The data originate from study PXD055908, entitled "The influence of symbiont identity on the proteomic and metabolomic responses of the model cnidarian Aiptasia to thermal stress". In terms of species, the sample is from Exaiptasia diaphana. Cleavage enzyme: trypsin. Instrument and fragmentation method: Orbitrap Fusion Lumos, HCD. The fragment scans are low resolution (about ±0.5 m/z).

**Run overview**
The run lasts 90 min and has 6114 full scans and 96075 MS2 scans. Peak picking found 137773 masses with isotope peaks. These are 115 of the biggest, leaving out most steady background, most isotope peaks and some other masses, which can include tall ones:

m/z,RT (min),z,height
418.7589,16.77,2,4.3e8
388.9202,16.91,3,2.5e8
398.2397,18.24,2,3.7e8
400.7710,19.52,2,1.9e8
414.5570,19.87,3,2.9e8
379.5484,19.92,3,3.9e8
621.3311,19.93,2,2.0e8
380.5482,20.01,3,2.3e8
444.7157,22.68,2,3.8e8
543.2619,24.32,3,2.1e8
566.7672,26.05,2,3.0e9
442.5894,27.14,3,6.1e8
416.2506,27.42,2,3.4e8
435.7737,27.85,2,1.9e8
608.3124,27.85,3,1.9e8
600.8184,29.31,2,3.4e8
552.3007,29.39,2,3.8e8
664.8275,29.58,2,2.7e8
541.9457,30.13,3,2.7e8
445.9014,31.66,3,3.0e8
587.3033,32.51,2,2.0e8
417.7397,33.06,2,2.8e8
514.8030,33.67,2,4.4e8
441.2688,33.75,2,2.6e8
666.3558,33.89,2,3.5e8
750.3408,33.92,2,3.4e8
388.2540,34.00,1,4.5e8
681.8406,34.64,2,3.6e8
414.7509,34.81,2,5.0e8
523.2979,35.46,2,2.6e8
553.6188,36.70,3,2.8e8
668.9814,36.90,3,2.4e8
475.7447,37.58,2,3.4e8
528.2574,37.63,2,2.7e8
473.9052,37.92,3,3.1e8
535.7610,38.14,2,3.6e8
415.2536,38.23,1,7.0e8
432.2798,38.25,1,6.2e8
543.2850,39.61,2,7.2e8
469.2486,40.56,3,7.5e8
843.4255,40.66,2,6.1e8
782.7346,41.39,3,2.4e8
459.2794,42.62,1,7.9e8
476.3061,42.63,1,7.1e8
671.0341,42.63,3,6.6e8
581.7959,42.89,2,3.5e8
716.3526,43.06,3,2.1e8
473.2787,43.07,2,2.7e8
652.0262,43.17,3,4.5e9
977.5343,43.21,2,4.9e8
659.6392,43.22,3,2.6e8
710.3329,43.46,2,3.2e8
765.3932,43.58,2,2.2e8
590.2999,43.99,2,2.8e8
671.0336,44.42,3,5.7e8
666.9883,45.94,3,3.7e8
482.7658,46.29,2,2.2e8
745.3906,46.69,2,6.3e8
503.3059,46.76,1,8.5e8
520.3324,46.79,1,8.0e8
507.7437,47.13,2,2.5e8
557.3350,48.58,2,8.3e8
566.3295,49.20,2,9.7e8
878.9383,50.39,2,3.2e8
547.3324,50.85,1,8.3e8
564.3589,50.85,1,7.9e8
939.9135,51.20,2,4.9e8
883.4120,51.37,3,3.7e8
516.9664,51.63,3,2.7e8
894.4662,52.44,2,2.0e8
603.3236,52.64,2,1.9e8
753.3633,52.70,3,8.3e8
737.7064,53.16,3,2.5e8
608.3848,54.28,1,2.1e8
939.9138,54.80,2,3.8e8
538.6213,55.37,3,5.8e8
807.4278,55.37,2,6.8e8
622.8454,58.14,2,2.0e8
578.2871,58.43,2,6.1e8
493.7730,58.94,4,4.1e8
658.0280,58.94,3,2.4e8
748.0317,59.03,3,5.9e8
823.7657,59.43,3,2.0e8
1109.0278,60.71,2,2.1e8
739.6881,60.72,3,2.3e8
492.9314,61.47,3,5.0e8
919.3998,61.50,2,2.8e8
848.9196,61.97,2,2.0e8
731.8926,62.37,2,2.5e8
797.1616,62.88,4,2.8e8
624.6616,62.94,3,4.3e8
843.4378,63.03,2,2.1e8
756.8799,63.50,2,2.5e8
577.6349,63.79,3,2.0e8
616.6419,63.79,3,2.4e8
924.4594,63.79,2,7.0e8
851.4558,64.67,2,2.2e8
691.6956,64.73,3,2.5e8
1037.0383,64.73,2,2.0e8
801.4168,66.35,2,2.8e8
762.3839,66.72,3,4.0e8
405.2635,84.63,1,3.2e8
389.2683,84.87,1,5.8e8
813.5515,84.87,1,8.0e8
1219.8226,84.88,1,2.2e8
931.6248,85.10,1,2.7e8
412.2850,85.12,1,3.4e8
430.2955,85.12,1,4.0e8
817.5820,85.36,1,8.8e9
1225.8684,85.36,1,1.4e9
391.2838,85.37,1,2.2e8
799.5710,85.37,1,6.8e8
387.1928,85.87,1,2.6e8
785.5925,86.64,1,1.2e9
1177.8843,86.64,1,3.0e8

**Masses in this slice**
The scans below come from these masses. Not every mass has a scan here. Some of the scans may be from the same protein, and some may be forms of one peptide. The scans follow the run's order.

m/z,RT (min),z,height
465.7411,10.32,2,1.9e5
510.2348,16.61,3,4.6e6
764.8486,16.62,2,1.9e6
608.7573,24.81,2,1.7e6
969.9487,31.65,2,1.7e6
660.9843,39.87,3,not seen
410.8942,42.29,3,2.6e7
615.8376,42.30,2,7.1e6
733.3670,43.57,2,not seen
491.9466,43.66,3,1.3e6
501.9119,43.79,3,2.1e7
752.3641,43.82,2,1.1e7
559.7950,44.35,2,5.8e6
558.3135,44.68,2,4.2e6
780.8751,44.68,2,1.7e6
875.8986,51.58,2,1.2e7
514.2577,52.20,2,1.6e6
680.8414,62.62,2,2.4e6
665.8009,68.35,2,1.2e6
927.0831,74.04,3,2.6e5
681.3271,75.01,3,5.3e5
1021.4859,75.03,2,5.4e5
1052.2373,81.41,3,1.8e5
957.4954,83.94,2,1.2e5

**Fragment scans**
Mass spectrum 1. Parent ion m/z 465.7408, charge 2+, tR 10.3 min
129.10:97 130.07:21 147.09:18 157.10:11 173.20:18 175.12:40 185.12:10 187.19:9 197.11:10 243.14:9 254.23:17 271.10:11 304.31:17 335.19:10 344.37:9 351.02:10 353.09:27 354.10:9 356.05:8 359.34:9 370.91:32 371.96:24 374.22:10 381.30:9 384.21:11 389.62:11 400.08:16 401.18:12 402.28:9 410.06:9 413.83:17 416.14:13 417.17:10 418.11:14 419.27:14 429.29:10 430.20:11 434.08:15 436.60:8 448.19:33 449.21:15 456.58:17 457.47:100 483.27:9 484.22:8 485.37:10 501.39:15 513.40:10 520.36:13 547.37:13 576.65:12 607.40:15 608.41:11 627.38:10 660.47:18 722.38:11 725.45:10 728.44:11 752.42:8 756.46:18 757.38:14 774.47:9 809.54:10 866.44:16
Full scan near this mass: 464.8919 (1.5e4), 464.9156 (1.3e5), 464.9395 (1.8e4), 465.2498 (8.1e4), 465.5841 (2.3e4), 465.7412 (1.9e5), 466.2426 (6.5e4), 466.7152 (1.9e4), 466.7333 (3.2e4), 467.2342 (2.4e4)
Fragment ions: 175.12 y1+ +R; 304.31 y2+ +E; 418.11 y3+ +N; 547.37 y4+ +E; 660.47 y5+ +L; 271.10 b2+ +NR; 384.21 b3+ +L; 513.40 b4+ +E; 627.38 b5+ +N; 756.46 b6+ +E; 157.10 y1-H2O+; 254.23 b2-NH3+; 243.14 a2+
Proposed peptide: NRLENER
Est. probability: 70%
Lower-ranked matches: none

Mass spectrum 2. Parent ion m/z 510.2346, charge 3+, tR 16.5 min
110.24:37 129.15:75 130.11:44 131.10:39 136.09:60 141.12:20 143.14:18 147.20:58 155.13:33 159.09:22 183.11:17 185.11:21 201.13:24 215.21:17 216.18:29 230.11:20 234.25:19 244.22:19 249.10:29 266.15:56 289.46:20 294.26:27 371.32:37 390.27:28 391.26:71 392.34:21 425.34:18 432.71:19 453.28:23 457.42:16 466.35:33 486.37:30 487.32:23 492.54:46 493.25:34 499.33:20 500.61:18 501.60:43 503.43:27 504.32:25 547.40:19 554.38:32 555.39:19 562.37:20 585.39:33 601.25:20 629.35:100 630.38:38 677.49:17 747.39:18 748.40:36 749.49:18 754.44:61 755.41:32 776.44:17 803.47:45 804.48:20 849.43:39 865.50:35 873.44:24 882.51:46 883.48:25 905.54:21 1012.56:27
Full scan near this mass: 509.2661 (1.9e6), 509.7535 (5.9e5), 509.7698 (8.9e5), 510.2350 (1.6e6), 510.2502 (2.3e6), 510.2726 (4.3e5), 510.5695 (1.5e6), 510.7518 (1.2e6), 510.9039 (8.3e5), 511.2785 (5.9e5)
Fragment ions: 147.20 y1+ +K; 234.25 y2+ +S; 371.32 y3+ +H; 486.37 y4+ +D; 585.39 y5+ +V; 748.40 y6+ +Y; 849.43 y7+ +T; 425.34 y7++; 1012.56 y8+ +Y; 159.09 b2+ +GT; 391.26 b7++; 129.15 y1-H2O+; 216.18 y2-H2O+; 141.12 b2-H2O+; 499.33 b5-H2O+; 110.24 Imm-H; 136.09 Imm-Y; 749.49 y6+ isotope
Proposed peptide: GTETQYTYVDHSK
Est. probability: 99%
Lower-ranked matches: none

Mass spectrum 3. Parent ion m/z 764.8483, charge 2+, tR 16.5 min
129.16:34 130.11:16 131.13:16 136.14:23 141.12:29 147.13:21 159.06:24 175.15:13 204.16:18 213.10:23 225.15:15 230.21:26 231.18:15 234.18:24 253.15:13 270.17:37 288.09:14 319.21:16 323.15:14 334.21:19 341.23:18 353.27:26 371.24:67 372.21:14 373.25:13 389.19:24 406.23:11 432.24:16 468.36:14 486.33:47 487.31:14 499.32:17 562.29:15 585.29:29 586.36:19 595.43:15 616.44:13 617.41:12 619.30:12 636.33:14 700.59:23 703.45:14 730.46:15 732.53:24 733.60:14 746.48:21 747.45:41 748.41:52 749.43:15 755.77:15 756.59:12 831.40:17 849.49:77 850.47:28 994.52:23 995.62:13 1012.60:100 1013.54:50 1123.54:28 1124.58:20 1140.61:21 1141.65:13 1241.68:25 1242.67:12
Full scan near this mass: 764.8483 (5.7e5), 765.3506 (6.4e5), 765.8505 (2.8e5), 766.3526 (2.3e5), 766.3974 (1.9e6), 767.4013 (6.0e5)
The same neutral mass as scan 2, in a different charge state and at about the same time. Recurring here: that scan's y1+, y2+, y3+, y4+, y5+, y6+, y7+ and y8+.
Fragment ions: 147.13 y1+ +K; 234.18 y2+ +S; 371.24 y3+ +H; 486.33 y4+ +D; 585.29 y5+ +V; 748.41 y6+ +Y; 849.49 y7+ +T; 1012.60 y8+ +Y; 1140.61 y9+ +Q; 1241.68 y10+ +T; 159.06 b2+ +GT; 288.09 b3+ +E; 389.19 b4+ +T; 129.16 y1-H2O+; 353.27 y3-H2O+; 831.40 y7-H2O+; 994.52 y8-H2O+; 1123.54 y9-NH3+; 141.12 b2-H2O+; 270.17 b3-H2O+; 499.32 b5-H2O+; 755.77 precursor-H2O++; 136.14 Imm-Y; 372.21 y3+ isotope; 487.31 y4+ isotope; 749.43 y6+ isotope; 850.47 y7+ isotope; 995.62 y8-H2O+ isotope; 1013.54 y8+ isotope; 1124.58 y9-NH3+ isotope; 1141.65 y9+ isotope; 1242.67 y10+ isotope
Proposed peptide: GTETQYTYVDHSK
Est. probability: 99%
Lower-ranked matches: none

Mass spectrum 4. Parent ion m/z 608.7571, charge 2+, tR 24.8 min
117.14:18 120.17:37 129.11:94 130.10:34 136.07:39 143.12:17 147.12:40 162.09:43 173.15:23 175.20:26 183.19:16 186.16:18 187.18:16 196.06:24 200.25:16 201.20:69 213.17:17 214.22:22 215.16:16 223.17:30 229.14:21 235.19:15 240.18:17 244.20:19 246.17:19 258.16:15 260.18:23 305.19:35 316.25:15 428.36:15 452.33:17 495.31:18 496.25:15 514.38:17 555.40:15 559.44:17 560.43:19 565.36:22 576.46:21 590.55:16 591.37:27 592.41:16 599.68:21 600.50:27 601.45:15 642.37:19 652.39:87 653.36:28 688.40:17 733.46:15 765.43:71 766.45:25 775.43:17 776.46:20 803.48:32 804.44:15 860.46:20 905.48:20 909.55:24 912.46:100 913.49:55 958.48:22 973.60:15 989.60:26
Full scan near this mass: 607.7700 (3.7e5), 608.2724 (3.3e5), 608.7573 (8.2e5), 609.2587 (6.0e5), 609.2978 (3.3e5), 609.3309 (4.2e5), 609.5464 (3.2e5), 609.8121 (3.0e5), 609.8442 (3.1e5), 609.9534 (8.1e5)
Fragment ions: 175.20 y1+ +R; 652.39 y5+; 765.43 y6+ +I; 912.46 y7+ +F; 305.19 b2+ +[Carbamidomethyl]-SC[Carbamidomethyl]; 452.33 b3+ +F; 117.14 a1+; 565.36 y4+ or b4+; 120.17 Imm-F; 653.36 y5+ isotope; 766.45 y6+ isotope
Proposed peptide: [Carbamidomethyl]-SC[Carbamidomethyl]FISTC[Carbamidomethyl]ER
Est. probability: 80%
Lower-ranked matches: none

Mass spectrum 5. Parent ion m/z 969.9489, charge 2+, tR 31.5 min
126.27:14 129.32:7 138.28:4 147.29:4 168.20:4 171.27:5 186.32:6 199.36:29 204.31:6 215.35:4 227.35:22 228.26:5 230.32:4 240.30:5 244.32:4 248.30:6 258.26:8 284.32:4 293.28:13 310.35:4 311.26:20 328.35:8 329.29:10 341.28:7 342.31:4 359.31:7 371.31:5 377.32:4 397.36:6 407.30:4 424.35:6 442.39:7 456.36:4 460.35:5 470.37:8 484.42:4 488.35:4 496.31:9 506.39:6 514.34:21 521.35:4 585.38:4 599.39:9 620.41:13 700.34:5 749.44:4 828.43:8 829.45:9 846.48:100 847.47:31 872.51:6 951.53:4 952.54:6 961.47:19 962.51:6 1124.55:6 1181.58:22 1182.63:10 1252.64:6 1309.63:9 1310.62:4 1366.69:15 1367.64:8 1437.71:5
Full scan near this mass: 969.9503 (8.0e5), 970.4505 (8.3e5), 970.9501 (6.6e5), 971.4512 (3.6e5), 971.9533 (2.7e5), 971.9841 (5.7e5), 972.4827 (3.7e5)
Fragment ions: 147.29 y1+ +K; 248.30 y2+ +T; 377.32 y3+ +E; 506.39 y4+ +E; 620.41 y5+ +N; 749.44 y6+ +E; 846.48 y7+ +P; 961.47 y8+ +D; 1124.55 y9+ +Y; 1181.58 y10+ +G; 1252.64 y11+ +A; 1309.63 y12+ +G; 1366.69 y13+ +G; 1437.71 y14+ +A; 227.35 b2+ +LI; 328.35 b3+ +T; 230.32 y2-H2O+; 359.31 y3-H2O+; 488.35 y4-H2O+; 828.43 y7-H2O+; 829.45 y7-NH3+; 310.35 b3-H2O+; 311.26 b3-NH3+; 397.36 b4-H2O+; 484.42 b5-H2O+; 199.36 a2+; 847.47 y7+ isotope; 962.51 y8+ isotope; 1182.63 y10+ isotope; 1310.62 y12+ isotope; 1367.64 y13+ isotope
Proposed peptide: LITSSAGGAGYDPENEETK
Est. probability: 99%
Lower-ranked matches: none

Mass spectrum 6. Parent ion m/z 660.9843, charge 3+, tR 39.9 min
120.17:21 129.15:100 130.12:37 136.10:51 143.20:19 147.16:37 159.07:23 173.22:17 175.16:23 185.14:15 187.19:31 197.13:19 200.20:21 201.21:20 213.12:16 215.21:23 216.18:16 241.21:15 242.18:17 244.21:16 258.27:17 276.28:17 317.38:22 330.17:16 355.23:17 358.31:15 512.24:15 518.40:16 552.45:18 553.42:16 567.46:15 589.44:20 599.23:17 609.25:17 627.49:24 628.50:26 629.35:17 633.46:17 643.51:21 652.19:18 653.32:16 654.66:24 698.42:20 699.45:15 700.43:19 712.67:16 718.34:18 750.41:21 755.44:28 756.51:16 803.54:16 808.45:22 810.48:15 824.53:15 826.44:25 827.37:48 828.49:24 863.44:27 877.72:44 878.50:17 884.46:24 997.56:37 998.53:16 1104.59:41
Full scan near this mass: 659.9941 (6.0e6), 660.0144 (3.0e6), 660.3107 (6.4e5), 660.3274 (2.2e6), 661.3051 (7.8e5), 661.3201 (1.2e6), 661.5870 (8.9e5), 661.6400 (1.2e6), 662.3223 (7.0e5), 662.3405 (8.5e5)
Fragment ions: no assignments
Proposed peptide: no confident match

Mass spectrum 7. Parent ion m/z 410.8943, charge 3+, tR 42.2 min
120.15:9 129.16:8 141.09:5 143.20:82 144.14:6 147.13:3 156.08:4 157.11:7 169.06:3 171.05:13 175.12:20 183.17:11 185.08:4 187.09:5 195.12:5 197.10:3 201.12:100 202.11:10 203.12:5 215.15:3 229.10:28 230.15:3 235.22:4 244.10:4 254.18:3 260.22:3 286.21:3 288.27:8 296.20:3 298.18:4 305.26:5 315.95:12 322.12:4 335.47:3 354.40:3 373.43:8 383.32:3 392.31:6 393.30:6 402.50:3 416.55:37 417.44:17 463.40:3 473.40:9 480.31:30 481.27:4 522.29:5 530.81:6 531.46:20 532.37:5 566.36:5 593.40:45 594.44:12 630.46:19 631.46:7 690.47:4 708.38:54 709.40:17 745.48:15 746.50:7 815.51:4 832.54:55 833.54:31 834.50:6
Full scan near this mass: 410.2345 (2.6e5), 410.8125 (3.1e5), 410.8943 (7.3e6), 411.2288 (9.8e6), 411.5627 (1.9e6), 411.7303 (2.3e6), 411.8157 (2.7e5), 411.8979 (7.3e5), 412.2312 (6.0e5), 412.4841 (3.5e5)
Fragment ions: 175.12 y1+ +R; 288.27 y2+ +L; 531.46 y4+ +DK; 630.46 y5+ +V; 315.95 y5++; 745.48 y6+ +D; 373.43 y6++; 832.54 y7+ +S; 473.40 y8++ +I; 530.81 y9++ +D; 171.05 b2+ +GL; 286.21 b3+ +D; 143.20 a2+; 416.55 y3+ or y7++; 532.37 y4+ isotope; 631.46 y5+ isotope; 746.50 y6+ isotope; 833.54 y7+ isotope
Proposed peptide: GLDISDVDKLR
Est. probability: 99%
Lower-ranked matches: none

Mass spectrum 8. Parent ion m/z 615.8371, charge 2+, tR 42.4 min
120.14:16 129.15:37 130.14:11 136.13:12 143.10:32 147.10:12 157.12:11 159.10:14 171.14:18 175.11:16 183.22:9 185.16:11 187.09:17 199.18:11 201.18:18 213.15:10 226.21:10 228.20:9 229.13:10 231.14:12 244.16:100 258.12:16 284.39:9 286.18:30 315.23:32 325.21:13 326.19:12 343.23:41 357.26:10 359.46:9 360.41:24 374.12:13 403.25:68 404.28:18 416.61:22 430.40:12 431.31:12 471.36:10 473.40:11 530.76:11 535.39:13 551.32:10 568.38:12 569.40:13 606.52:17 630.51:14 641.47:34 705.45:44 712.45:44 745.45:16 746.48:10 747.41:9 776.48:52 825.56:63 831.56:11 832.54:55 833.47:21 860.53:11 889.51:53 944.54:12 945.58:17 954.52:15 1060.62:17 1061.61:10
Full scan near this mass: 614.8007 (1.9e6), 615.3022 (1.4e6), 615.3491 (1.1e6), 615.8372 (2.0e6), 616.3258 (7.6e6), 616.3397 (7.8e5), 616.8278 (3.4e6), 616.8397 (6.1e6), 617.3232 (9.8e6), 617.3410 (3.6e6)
Same neutral mass as scan 7, in a different charge state and at about the same time. Shared peaks include scan 7's b2+, b3+, y1+, y5+, y6+, y7+ and y8++.
Fragment ions: 175.11 y1+ +R; 630.51 y5+; 745.45 y6+ +D; 832.54 y7+ +S; 945.58 y8+ +I; 473.40 y8++; 1060.62 y9+ +D; 171.14 b2+ +GL; 286.18 b3+ +D; 157.12 y1-H2O+; 143.10 a2+; 258.12 a3+; 746.48 y6+ isotope; 833.47 y7+ isotope; 1061.61 y9+ isotope
Proposed peptide: GLDISDVDKLR
Est. probability: 99%
Lower-ranked matches: none

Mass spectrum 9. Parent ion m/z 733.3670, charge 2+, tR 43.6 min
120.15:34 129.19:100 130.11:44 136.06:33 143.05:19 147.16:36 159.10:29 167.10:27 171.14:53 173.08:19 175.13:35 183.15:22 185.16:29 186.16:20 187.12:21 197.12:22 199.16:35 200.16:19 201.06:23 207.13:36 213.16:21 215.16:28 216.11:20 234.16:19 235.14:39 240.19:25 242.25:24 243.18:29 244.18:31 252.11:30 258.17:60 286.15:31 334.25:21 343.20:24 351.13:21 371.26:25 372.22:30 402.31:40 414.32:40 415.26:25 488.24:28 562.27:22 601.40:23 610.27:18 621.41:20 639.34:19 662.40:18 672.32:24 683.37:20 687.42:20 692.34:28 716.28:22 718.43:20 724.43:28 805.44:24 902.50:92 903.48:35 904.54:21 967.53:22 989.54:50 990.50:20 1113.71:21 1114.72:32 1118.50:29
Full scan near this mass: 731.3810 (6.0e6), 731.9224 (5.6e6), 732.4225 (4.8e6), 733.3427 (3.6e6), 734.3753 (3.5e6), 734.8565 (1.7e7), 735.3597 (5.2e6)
Fragment ions: 175.13 y1+ +R; 621.41 y6+; 692.34 y7+ +A; 805.44 y8+ +L; 902.50 y9+ +P; 989.54 y10+ +S; 1118.50 y11+ +E; 235.14 b2+ +SF; 215.16 y2-NH3+; 343.20 y3-NH3+; 207.13 a2+; 724.43 precursor-H2O++; 120.15 Imm-F; 903.48 y9+ isotope; 990.50 y10+ isotope
Proposed peptide: SFLESPLASSSQGR
Est. probability: 99%
Lower-ranked matches: none

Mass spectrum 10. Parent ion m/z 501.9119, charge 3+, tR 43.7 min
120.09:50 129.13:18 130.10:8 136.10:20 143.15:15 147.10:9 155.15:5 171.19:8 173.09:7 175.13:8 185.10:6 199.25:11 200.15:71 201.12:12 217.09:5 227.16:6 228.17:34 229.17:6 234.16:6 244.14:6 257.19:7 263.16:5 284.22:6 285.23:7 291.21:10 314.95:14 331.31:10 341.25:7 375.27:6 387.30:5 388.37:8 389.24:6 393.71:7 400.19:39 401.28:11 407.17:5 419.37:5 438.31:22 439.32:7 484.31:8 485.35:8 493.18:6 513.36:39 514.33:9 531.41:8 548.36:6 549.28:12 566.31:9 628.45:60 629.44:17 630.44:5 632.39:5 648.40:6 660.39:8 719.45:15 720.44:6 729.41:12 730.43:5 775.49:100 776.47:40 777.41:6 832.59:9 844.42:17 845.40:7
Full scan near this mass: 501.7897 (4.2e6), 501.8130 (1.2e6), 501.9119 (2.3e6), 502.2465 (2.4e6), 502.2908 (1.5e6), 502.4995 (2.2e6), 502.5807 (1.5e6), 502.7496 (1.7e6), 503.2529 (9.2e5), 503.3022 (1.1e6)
Fragment ions: 147.10 y1+ +K; 234.16 y2+ +S; 291.21 y3+ +G; 438.31 y4+ +F; 566.31 y5+ +Q; 729.41 y6+ +Y; 844.42 y7+ +D; 285.23 b2+ +RQ; 143.15 b2++; 400.19 b3+ +D; 513.36 b4+ +L; 660.39 b5+ +F; 775.49 b6+ +D; 388.37 b6++; 548.36 y5-H2O+; 549.28 y5-NH3+; 632.39 a5+; 129.13 a1+ or y1-H2O+; 120.09 Imm-F; 136.10 Imm-Y; 401.28 b3+ isotope; 439.32 y4+ isotope; 514.33 b4+ isotope; 730.43 y6+ isotope; 776.47 b6+ isotope; 845.40 y7+ isotope
Proposed peptide: RQDLFDYQFGSK
Est. probability: 99%
Lower-ranked matches: none

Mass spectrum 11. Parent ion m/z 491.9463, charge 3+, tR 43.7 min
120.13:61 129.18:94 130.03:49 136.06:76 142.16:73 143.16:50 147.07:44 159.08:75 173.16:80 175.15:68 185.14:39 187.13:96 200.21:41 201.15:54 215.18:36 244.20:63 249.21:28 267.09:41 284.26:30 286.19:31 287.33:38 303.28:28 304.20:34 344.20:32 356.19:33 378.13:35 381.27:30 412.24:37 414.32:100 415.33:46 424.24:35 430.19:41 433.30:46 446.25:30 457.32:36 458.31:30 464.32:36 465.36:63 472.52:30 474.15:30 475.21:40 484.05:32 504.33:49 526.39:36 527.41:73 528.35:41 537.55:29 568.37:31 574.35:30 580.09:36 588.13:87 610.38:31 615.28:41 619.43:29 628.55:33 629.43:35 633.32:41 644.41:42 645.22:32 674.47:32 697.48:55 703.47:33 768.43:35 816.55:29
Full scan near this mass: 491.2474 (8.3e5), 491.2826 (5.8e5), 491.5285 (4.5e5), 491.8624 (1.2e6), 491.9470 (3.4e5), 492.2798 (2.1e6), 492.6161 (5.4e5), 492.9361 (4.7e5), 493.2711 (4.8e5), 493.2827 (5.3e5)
Fragment ions: 175.15 y1+ +R; 303.28 y2+ +K; 574.35 y5+ +SAI; 703.47 y6+ +E; 816.55 y7+ +L; 537.55 y9++ +EK; 588.13 y10++ +T; 644.41 y11++ +L; 187.13 b2+ +DA; 159.08 a2+
Proposed peptide: DALTEKLESAIKR
Est. probability: 98%
Lower-ranked matches: none

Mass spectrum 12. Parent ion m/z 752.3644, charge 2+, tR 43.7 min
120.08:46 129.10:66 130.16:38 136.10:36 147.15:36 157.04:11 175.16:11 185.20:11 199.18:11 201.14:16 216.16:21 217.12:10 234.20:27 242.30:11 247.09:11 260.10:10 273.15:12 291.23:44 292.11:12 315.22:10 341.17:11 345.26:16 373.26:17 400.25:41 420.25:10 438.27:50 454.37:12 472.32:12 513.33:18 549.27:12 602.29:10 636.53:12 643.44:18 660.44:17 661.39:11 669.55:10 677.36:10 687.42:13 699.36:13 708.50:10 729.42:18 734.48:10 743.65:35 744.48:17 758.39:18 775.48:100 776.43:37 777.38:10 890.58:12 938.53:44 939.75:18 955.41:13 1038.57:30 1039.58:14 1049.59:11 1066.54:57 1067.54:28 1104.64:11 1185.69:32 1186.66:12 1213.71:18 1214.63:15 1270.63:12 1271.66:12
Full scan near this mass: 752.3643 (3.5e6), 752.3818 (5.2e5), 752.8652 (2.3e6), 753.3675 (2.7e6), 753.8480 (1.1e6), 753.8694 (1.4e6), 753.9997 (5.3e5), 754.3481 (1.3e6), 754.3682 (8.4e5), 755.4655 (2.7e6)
Same neutral mass as scan 10, in a different charge state and at about the same time. Recurring here: scan 10's b4+, b5+, b6+, y1+, y2+, y3+, y4+ and y6+.
Fragment ions: 147.15 y1+ +K; 234.20 y2+ +S; 291.23 y3+ +G; 438.27 y4+ +F; 729.42 y6+ +YQ; 1104.64 y9+ +LFD; 400.25 b3+ +RQD; 513.33 b4+ +L; 660.44 b5+ +F; 775.48 b6+ +D; 938.53 b7+ +Y; 1066.54 b8+ +Q; 1213.71 b9+ +F; 1270.63 b10+ +G; 216.16 y2-H2O+; 420.25 y4-H2O+; 643.44 b5-NH3+; 758.39 b6-NH3+; 1049.59 b8-NH3+; 129.10 a1+; 1038.57 a8+; 743.65 precursor-H2O++; 120.08 Imm-F; 136.10 Imm-Y; 776.43 b6+ isotope; 1067.54 b8+ isotope; 1214.63 b9+ isotope; 1271.66 b10+ isotope
Proposed peptide: RQDLFDYQFGSK
Est. probability: 99%
Lower-ranked matches: none

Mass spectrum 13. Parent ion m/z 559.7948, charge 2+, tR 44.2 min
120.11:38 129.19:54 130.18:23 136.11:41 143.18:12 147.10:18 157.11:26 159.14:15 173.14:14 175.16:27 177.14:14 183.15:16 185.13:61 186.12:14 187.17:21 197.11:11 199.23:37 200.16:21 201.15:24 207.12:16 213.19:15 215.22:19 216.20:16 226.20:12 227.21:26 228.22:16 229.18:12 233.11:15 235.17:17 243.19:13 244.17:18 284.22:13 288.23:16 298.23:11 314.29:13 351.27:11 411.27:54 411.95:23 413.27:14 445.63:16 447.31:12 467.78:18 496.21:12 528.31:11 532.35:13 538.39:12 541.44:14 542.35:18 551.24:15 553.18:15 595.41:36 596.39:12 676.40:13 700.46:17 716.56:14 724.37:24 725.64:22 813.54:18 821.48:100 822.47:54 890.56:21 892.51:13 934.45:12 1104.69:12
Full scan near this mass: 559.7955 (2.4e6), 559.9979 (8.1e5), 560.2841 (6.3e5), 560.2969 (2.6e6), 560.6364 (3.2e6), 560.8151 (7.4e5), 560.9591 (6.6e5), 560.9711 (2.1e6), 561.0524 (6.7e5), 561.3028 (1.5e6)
Fragment ions: 175.16 y1+ +R; 538.39 y4+ +FSE; 595.41 y5+ +G; 724.37 y6+ +E; 821.48 y7+ +P; 411.27 y7++; 934.45 y8+ +L; 467.78 y8++; 185.13 b2+ +LA; 298.23 b3+ +L; 700.46 a7+; 157.11 y1-H2O+ or a2+; 120.11 Imm-F; 596.39 y5+ isotope; 822.47 y7+ isotope
Proposed peptide: LALPEGFSER
Est. probability: 95%
Lower-ranked matches: none

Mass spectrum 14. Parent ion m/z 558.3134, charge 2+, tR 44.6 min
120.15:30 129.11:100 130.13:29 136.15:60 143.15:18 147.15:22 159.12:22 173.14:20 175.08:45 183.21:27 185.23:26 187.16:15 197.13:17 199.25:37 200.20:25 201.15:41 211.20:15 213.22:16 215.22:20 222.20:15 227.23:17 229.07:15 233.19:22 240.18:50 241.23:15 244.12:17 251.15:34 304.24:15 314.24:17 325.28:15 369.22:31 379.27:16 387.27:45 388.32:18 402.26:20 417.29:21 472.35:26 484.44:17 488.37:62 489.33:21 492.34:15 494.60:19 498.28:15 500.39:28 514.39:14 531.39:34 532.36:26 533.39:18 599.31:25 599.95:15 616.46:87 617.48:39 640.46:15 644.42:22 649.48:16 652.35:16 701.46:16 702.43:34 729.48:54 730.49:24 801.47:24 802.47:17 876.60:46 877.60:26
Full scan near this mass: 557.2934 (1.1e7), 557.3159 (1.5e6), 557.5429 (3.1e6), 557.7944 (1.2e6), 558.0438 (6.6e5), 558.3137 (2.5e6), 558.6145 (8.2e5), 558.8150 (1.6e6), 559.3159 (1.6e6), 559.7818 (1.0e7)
Fragment ions: 175.08 y1+ +R; 304.24 y2+ +E; 417.29 y3+ +L; 488.37 y4+ +A; 616.46 y5+ +Q; 729.48 y6+ +I; 876.60 y7+ +F; 240.18 b2+ +[Gln->pyro-Glu]-QK; 387.27 b3+ +F; 500.39 b4+ +I; 222.20 b2-H2O+; 369.22 b3-H2O+; 120.15 Imm-F; 489.33 y4+ isotope; 617.48 y5+ isotope; 730.49 y6+ isotope; 877.60 y7+ isotope
Proposed peptide: [Gln->pyro-Glu]-QKFIQALER
Est. probability: 99%
Lower-ranked matches: none

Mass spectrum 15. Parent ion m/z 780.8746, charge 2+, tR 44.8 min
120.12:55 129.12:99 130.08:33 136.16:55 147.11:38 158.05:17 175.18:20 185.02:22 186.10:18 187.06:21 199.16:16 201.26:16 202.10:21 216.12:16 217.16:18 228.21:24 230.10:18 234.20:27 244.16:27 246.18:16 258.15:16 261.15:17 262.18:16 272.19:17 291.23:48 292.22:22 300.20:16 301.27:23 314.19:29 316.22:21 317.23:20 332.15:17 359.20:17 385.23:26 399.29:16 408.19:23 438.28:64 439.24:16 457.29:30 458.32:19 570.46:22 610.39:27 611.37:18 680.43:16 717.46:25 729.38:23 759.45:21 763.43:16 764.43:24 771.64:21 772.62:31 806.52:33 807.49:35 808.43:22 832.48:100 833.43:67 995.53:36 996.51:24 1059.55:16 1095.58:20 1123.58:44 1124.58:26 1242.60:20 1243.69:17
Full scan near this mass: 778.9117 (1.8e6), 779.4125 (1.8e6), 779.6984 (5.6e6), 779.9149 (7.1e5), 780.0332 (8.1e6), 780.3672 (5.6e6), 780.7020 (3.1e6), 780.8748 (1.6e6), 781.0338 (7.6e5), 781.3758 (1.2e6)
Relative to scan 12, this peptide measures about 57.02 Da heavier. Shared peaks include that scan's y1+, y2+, y3+, y4+ and y6+. Moved by the same mass: that scan's b3+ to 457.29, b4+ to 570.46, b5+ to 717.46, b6+ to 832.48, b7+ to 995.53.
Fragment ions: 147.11 y1+ +K; 234.20 y2+ +S; 291.23 y3+ +G; 438.28 y4+ +F; 729.38 y6+ +YQ; 610.39 y10++; 457.29 b3+ +[Carbamidomethyl]-RQD; 570.46 b4+ +L; 717.46 b5+ +F; 832.48 b6+ +D; 995.53 b7+ +Y; 1123.58 b8+ +Q; 129.12 y1-H2O+; 217.16 y2-NH3+; 314.19 a2+; 1095.58 a8+; 120.12 Imm-F; 136.16 Imm-Y; 833.43 b6+ isotope; 996.51 b7+ isotope; 1124.58 b8+ isotope
Proposed peptide: [Carbamidomethyl]-RQDLFDYQFGSK
Est. probability: 65%
Lower-ranked matches: RQD[Carbamidomethyl]LFDYQFGSK (confidence 5%)

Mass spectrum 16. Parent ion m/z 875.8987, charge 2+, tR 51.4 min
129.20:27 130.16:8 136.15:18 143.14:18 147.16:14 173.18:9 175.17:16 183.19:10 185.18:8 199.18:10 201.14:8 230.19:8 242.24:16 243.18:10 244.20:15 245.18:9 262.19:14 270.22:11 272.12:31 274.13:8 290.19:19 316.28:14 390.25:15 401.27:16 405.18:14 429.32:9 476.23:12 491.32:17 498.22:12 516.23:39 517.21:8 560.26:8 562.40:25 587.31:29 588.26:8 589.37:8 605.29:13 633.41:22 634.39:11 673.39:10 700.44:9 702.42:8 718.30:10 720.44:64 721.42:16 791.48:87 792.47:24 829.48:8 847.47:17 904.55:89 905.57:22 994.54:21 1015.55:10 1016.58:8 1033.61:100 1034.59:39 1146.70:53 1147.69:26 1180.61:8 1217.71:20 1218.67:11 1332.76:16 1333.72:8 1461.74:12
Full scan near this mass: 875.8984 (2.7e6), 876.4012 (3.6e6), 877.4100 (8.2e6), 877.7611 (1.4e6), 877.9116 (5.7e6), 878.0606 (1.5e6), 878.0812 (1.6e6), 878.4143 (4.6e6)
Fragment ions: 175.17 y1+ +R; 390.25 y4+ +GAS; 491.32 y5+ +T; 562.40 y6+ +A; 633.41 y7+ +A; 720.44 y8+ +S; 791.48 y9+ +A; 904.55 y10+ +L; 1033.61 y11+ +E; 1146.70 y12+ +L; 1217.71 y13+ +A; 1332.76 y14+ +D; 1461.74 y15+ +E; 290.19 b2+ +EC[Carbamidomethyl]; 605.29 b5+ +EDA; 718.30 b6+ +L; 847.47 b7+ +E; 244.20 y2-H2O+; 316.28 y3-NH3+; 702.42 y8-H2O+; 1015.55 y11-H2O+; 272.12 b2-H2O+; 401.27 b3-H2O+; 516.23 b4-H2O+; 587.31 b5-H2O+; 700.44 b6-H2O+; 829.48 b7-H2O+; 262.19 y2+ or a2+; 517.21 b4-H2O+ isotope; 634.39 y7+ isotope; 721.42 y8+ isotope; 792.47 y9+ isotope; 905.57 y10+ isotope; 1034.59 y11+ isotope; 1147.69 y12+ isotope; 1218.67 y13+ isotope; 1333.72 y14+ isotope
Proposed peptide: EC[Carbamidomethyl]EDALELASAATGASR
Est. probability: 99%
Lower-ranked matches: none

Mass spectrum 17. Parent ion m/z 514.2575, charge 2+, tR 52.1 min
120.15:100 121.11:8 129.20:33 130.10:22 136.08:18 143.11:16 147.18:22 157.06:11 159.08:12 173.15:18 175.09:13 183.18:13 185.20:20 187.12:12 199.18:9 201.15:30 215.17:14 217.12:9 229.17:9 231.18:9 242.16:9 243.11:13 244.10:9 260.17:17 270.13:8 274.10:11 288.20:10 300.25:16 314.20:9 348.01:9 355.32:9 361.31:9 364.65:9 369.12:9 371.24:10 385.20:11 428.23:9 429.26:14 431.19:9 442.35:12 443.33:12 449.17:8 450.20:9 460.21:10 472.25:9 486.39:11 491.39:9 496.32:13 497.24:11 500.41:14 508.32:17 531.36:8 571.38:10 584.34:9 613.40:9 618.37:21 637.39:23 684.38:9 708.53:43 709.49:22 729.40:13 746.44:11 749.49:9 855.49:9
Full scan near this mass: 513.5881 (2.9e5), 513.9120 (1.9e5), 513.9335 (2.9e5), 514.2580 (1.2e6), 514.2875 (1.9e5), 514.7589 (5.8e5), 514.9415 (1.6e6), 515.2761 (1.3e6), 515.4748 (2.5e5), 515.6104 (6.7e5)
Fragment ions: 147.18 y1+ +K; 260.17 y2+ +I; 361.31 y3+ +T; 508.32 y4+ +F; 637.39 y5+ +E; 708.53 y6+ +A; 855.49 y7+ +F; 428.23 y7++; 173.15 b2+ +DG; 129.20 y1-H2O+; 120.15 Imm-F; 709.49 y6+ isotope
Proposed peptide: DGFAEFTIK
Est. probability: 99%
Lower-ranked matches: none

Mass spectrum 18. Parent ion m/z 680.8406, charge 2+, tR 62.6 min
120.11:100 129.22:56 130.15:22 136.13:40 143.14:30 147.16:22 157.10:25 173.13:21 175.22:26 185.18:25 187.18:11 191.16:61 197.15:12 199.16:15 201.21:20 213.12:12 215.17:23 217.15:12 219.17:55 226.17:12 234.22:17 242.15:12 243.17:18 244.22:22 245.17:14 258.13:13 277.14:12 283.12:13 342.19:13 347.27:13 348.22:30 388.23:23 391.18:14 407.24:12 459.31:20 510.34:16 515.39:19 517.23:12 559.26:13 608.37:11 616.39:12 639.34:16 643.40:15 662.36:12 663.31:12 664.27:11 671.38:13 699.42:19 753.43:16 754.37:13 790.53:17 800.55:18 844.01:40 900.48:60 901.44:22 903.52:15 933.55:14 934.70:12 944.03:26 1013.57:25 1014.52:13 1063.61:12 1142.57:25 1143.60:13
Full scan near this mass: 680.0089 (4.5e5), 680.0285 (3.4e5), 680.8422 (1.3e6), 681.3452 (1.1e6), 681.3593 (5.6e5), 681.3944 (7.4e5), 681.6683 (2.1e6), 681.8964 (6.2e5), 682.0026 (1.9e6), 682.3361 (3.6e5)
Fragment ions: 147.16 y1+ +K; 234.22 y2+ +S; 347.27 y3+ +L; 510.34 y4+ +Y; 639.34 y5+ +E; 753.43 y6+ +N; 900.48 y7+ +F; 1013.57 y8+ +I; 1142.57 y9+ +E; 219.17 b2+ +AF; 348.22 b3+ +E; 608.37 b5+ +IF; 129.22 y1-H2O+; 217.15 y2-NH3+; 201.21 b2-H2O+; 191.16 a2+; 120.11 Imm-F; 136.13 Imm-Y; 901.44 y7+ isotope; 1143.60 y9+ isotope
Proposed peptide: AFEIFNEYLSK
Est. probability: 99%
Lower-ranked matches: none

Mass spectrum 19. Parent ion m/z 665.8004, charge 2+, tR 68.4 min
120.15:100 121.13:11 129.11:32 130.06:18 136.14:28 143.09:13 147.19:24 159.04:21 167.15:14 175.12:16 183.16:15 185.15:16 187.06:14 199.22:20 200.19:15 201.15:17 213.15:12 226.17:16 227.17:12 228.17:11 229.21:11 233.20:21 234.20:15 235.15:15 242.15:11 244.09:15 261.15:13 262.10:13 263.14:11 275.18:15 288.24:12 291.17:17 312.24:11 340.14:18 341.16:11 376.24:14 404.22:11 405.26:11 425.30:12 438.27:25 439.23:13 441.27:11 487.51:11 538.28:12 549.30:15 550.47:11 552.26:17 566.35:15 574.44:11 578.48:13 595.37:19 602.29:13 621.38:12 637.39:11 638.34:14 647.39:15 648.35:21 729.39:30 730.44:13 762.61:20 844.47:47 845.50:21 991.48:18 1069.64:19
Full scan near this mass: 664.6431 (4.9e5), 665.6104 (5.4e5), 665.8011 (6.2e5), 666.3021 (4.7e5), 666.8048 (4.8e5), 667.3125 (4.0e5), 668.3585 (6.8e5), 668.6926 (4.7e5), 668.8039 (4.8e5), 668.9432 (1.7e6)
Against scan 10, the neutral mass is about 173.13 Da lighter. The peaks in common include scan 10's y1+, y2+, y3+, y4+, y5+, y6+ and y7+. Moved by the same mass: scan 10's b4+ to 340.14 (b3+ here), b6+ to 602.29 (b5+ here).
Fragment ions: 147.19 y1+ +K; 234.20 y2+ +S; 291.17 y3+ +G; 438.27 y4+ +F; 566.35 y5+ +Q; 729.39 y6+ +Y; 844.47 y7+ +D; 991.48 y8+ +F; 340.14 b3+ +[Gln->pyro-Glu]-QDL; 602.29 b5+ +FD; 129.11 y1-H2O+; 549.30 y5-NH3+; 312.24 a3+; 120.15 Imm-F; 136.14 Imm-Y; 730.44 y6+ isotope; 845.50 y7+ isotope
Proposed peptide: [Gln->pyro-Glu]-QDLFDYQFGSK
Est. probability: 99%
Lower-ranked matches: none

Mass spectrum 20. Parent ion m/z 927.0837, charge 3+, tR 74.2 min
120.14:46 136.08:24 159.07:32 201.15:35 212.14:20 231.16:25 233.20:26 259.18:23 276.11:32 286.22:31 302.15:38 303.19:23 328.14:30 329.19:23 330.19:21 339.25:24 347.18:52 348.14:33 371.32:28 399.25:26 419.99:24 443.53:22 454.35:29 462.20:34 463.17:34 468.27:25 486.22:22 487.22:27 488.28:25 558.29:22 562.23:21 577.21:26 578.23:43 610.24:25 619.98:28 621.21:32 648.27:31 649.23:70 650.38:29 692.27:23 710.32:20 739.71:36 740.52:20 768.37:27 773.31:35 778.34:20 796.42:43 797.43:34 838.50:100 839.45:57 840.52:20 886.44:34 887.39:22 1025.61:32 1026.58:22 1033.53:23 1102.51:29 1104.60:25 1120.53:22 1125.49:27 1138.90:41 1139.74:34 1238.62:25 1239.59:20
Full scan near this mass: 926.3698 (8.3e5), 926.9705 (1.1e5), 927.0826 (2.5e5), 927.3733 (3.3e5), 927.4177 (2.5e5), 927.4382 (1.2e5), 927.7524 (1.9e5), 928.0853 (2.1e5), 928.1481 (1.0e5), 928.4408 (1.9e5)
Fragment ions: 454.35 y3+ +C[Carbamidomethyl]FK; 1125.49 y8+; 1238.62 y9+ +L; 619.98 y9++; 1033.53 y16++; 1138.90 y18++ +PL; 259.18 b2+ +EE; 276.11 y2-H2O+; 328.14 b3-H2O+; 399.25 b4-H2O+; 231.16 a2+; 486.22 b5-H2O+ or b9++; 120.14 Imm-F; 1239.59 y9+ isotope
Proposed peptide: EESASPLQEELSQLLDC[Carbamidomethyl]C[Carbamidomethyl]HVC[Carbamidomethyl]FK
Est. probability: 90%
Lower-ranked matches: none

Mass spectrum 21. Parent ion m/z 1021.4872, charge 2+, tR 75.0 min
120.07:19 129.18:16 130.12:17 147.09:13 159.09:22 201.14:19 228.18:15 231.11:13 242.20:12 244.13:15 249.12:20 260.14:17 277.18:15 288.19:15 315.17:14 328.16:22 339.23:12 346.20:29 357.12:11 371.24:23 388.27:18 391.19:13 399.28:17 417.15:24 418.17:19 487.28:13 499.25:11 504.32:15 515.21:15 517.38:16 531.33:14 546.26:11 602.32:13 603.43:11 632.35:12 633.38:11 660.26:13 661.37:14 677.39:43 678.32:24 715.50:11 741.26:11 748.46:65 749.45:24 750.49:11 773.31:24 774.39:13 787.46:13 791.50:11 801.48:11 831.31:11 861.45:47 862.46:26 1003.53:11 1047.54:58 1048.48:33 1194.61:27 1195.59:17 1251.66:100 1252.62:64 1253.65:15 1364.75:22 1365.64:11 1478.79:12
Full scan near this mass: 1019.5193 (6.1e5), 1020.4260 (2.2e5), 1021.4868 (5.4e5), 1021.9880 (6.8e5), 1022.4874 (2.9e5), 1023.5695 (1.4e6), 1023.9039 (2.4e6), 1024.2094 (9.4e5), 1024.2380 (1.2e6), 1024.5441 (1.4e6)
Fragment ions: 147.09 y1+ +K; 260.14 y2+ +L; 388.27 y3+ +Q; 517.38 y4+ +E; 677.39 y5+ +C[Carbamidomethyl]; 748.46 y6+ +A; 861.45 y7+ +L; 1047.54 y8+ +W; 1194.61 y9+ +F; 1251.66 y10+ +G; 1364.75 y11+ +L; 1478.79 y12+ +N; 277.18 b2+ +EF; 678.32 b6+; 791.50 b7+ +L; 129.18 y1-H2O+; 130.12 y1-NH3+; 242.20 y2-H2O+; 371.24 y3-NH3+; 346.20 b3-H2O+; 417.15 b4-H2O+; 546.26 b5-H2O+; 660.26 b6-H2O+; 661.37 b6-NH3+; 773.31 b7-H2O+; 249.12 a2+; 120.07 Imm-F; 159.09 Imm-W; 749.45 y6+ isotope; 862.46 y7+ isotope; 1048.48 y8+ isotope; 1195.59 y9+ isotope; 1252.62 y10+ isotope
Proposed peptide: EFSAENLGFWLAC[Carbamidomethyl]EQLK
Est. probability: 99%
Lower-ranked matches: none

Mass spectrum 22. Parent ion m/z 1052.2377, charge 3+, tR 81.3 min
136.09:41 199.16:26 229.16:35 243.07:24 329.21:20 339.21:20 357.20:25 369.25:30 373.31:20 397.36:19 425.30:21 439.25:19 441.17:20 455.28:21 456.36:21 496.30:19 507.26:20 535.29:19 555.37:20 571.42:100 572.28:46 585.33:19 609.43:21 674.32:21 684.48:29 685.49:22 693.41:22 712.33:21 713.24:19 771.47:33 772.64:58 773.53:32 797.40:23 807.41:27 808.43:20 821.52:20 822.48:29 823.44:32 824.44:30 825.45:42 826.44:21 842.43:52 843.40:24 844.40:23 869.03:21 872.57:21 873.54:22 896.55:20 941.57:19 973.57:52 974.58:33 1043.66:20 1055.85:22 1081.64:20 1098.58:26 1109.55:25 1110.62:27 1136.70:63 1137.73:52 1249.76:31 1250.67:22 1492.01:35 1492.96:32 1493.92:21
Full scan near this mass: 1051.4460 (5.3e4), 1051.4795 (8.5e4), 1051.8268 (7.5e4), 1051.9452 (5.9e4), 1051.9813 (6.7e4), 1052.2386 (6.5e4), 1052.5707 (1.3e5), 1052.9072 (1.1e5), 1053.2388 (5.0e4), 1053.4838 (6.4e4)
Fragment ions: 373.31 y3+ +LLK; 571.42 y5+ +PT; 684.48 y6+ +L; 771.47 y7+ +S; 872.57 y8+ +T; 973.57 y9+ +T; 1136.70 y10+ +Y; 1249.76 y11+ +L; 1492.01 y14+ +GGQ; 842.43 b8+; 1109.55 b11+ +PAV; 456.36 y4-H2O+; 712.33 b7-NH3+; 823.44 b16-H2O++; 136.09 Imm-Y; 572.28 y5+ isotope; 843.40 b8+ isotope; 974.58 y9+ isotope; 1137.73 y10+ isotope; 1250.67 y11+ isotope; 1492.96 y14+ isotope
Proposed peptide: GTVNDQNLPAVVELNVGGQLYTTSLPTLLK
Est. probability: 90%
Lower-ranked matches: none

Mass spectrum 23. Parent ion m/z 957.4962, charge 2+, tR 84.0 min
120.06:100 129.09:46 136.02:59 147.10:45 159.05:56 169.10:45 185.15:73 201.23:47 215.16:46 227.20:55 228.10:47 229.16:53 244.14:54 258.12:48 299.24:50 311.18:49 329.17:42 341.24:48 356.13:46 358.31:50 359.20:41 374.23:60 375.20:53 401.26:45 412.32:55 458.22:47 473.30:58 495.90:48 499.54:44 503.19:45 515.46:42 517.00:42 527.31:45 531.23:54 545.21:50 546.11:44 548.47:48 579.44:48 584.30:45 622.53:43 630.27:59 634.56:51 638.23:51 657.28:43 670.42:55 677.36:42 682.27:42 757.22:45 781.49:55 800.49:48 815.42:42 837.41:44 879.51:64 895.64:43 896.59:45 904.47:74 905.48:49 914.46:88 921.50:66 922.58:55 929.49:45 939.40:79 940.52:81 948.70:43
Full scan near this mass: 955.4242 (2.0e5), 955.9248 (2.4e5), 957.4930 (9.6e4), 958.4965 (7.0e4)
Fragment ions: no assignments
Proposed peptide: not identified

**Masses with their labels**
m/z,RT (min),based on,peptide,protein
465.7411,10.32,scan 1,NRLENER (uncertain),"G domain-containing protein (A0A913Y1T7), if the peptide is right"
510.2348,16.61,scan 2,GTETQYTYVDHSK,G domain-containing protein (A0A913Y1T7)
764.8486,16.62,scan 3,GTETQYTYVDHSK,G domain-containing protein (A0A913Y1T7)
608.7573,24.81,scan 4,[Carbamidomethyl]-SC[Carbamidomethyl]FISTC[Carbamidomethyl]ER (uncertain),"G domain-containing protein (A0A913Y1T7), if the peptide is right"
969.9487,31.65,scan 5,LITSSAGGAGYDPENEETK,BTB domain-containing protein (A0A913YLY9)
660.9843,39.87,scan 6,unknown,-
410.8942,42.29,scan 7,GLDISDVDKLR,G domain-containing protein (A0A913Y1T7)
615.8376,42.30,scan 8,GLDISDVDKLR,G domain-containing protein (A0A913Y1T7)
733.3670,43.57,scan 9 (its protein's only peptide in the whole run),SFLESPLASSSQGR,1-phosphatidylinositol-5-phosphate 4-kinase (A0A913XEX5) (rests on one peptide)
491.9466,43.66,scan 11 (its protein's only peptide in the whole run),DALTEKLESAIKR,Peptidyl-arginine deiminase (A0A913X5X5) (rests on one peptide)
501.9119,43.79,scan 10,RQDLFDYQFGSK,G domain-containing protein (A0A913Y1T7)
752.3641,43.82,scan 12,RQDLFDYQFGSK,G domain-containing protein (A0A913Y1T7)
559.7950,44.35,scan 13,LALPEGFSER,BTB domain-containing protein (A0A913YLY9)
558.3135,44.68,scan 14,[Gln->pyro-Glu]-QKFIQALER,G domain-containing protein (A0A913Y1T7)
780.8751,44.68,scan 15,[Carbamidomethyl]-RQDLFDYQFGSK (uncertain),"G domain-containing protein (A0A913Y1T7), if the peptide is right"
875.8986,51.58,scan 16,EC[Carbamidomethyl]EDALELASAATGASR,a variant or close relative of G domain-containing protein (A0A913Y1T7)
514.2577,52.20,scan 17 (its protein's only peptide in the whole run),DGFAEFTIK,Ig-like domain-containing protein (A0A913Y5C1) (rests on one peptide)
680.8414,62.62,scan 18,AFEIFNEYLSK,Regulator of G-protein signaling 7 (A0A913XCJ0)
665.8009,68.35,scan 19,[Gln->pyro-Glu]-QDLFDYQFGSK,G domain-containing protein (A0A913Y1T7)
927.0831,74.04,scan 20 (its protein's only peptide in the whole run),EESASPLQEELSQLLDC[Carbamidomethyl]C[Carbamidomethyl]HVC[Carbamidomethyl]FK,Eukaryotic translation initiation factor 3 subunit M (A0A913X680) (rests on one peptide)
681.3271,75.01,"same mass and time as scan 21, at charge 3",EFSAENLGFWLAC[Carbamidomethyl]EQLK,Regulator of G-protein signaling 7 (A0A913XCJ0)
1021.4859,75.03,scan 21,EFSAENLGFWLAC[Carbamidomethyl]EQLK,Regulator of G-protein signaling 7 (A0A913XCJ0)
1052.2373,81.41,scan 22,GTVNDQNLPAVVELNVGGQLYTTSLPTLLK,BTB domain-containing protein (A0A913YLY9)
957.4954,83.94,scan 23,unknown,-

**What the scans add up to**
- Scans 2, 3, 7, 8, 10, 12, 14, 16 and 19: 6 peptides of G domain-containing protein (A0A913Y1T7) or of its close relatives. Scans 1, 4 and 15 may belong here too.
- Scans 5, 13 and 22: 3 peptides of BTB domain-containing protein (A0A913YLY9). These scans cover residues 8-37, 82-91 and 211-229 of its 241 residues.
- Scans 18 and 21: 2 peptides of Regulator of G-protein signaling 7 (A0A913XCJ0). These scans cover residues 357-373 and 384-394 of its 478 residues.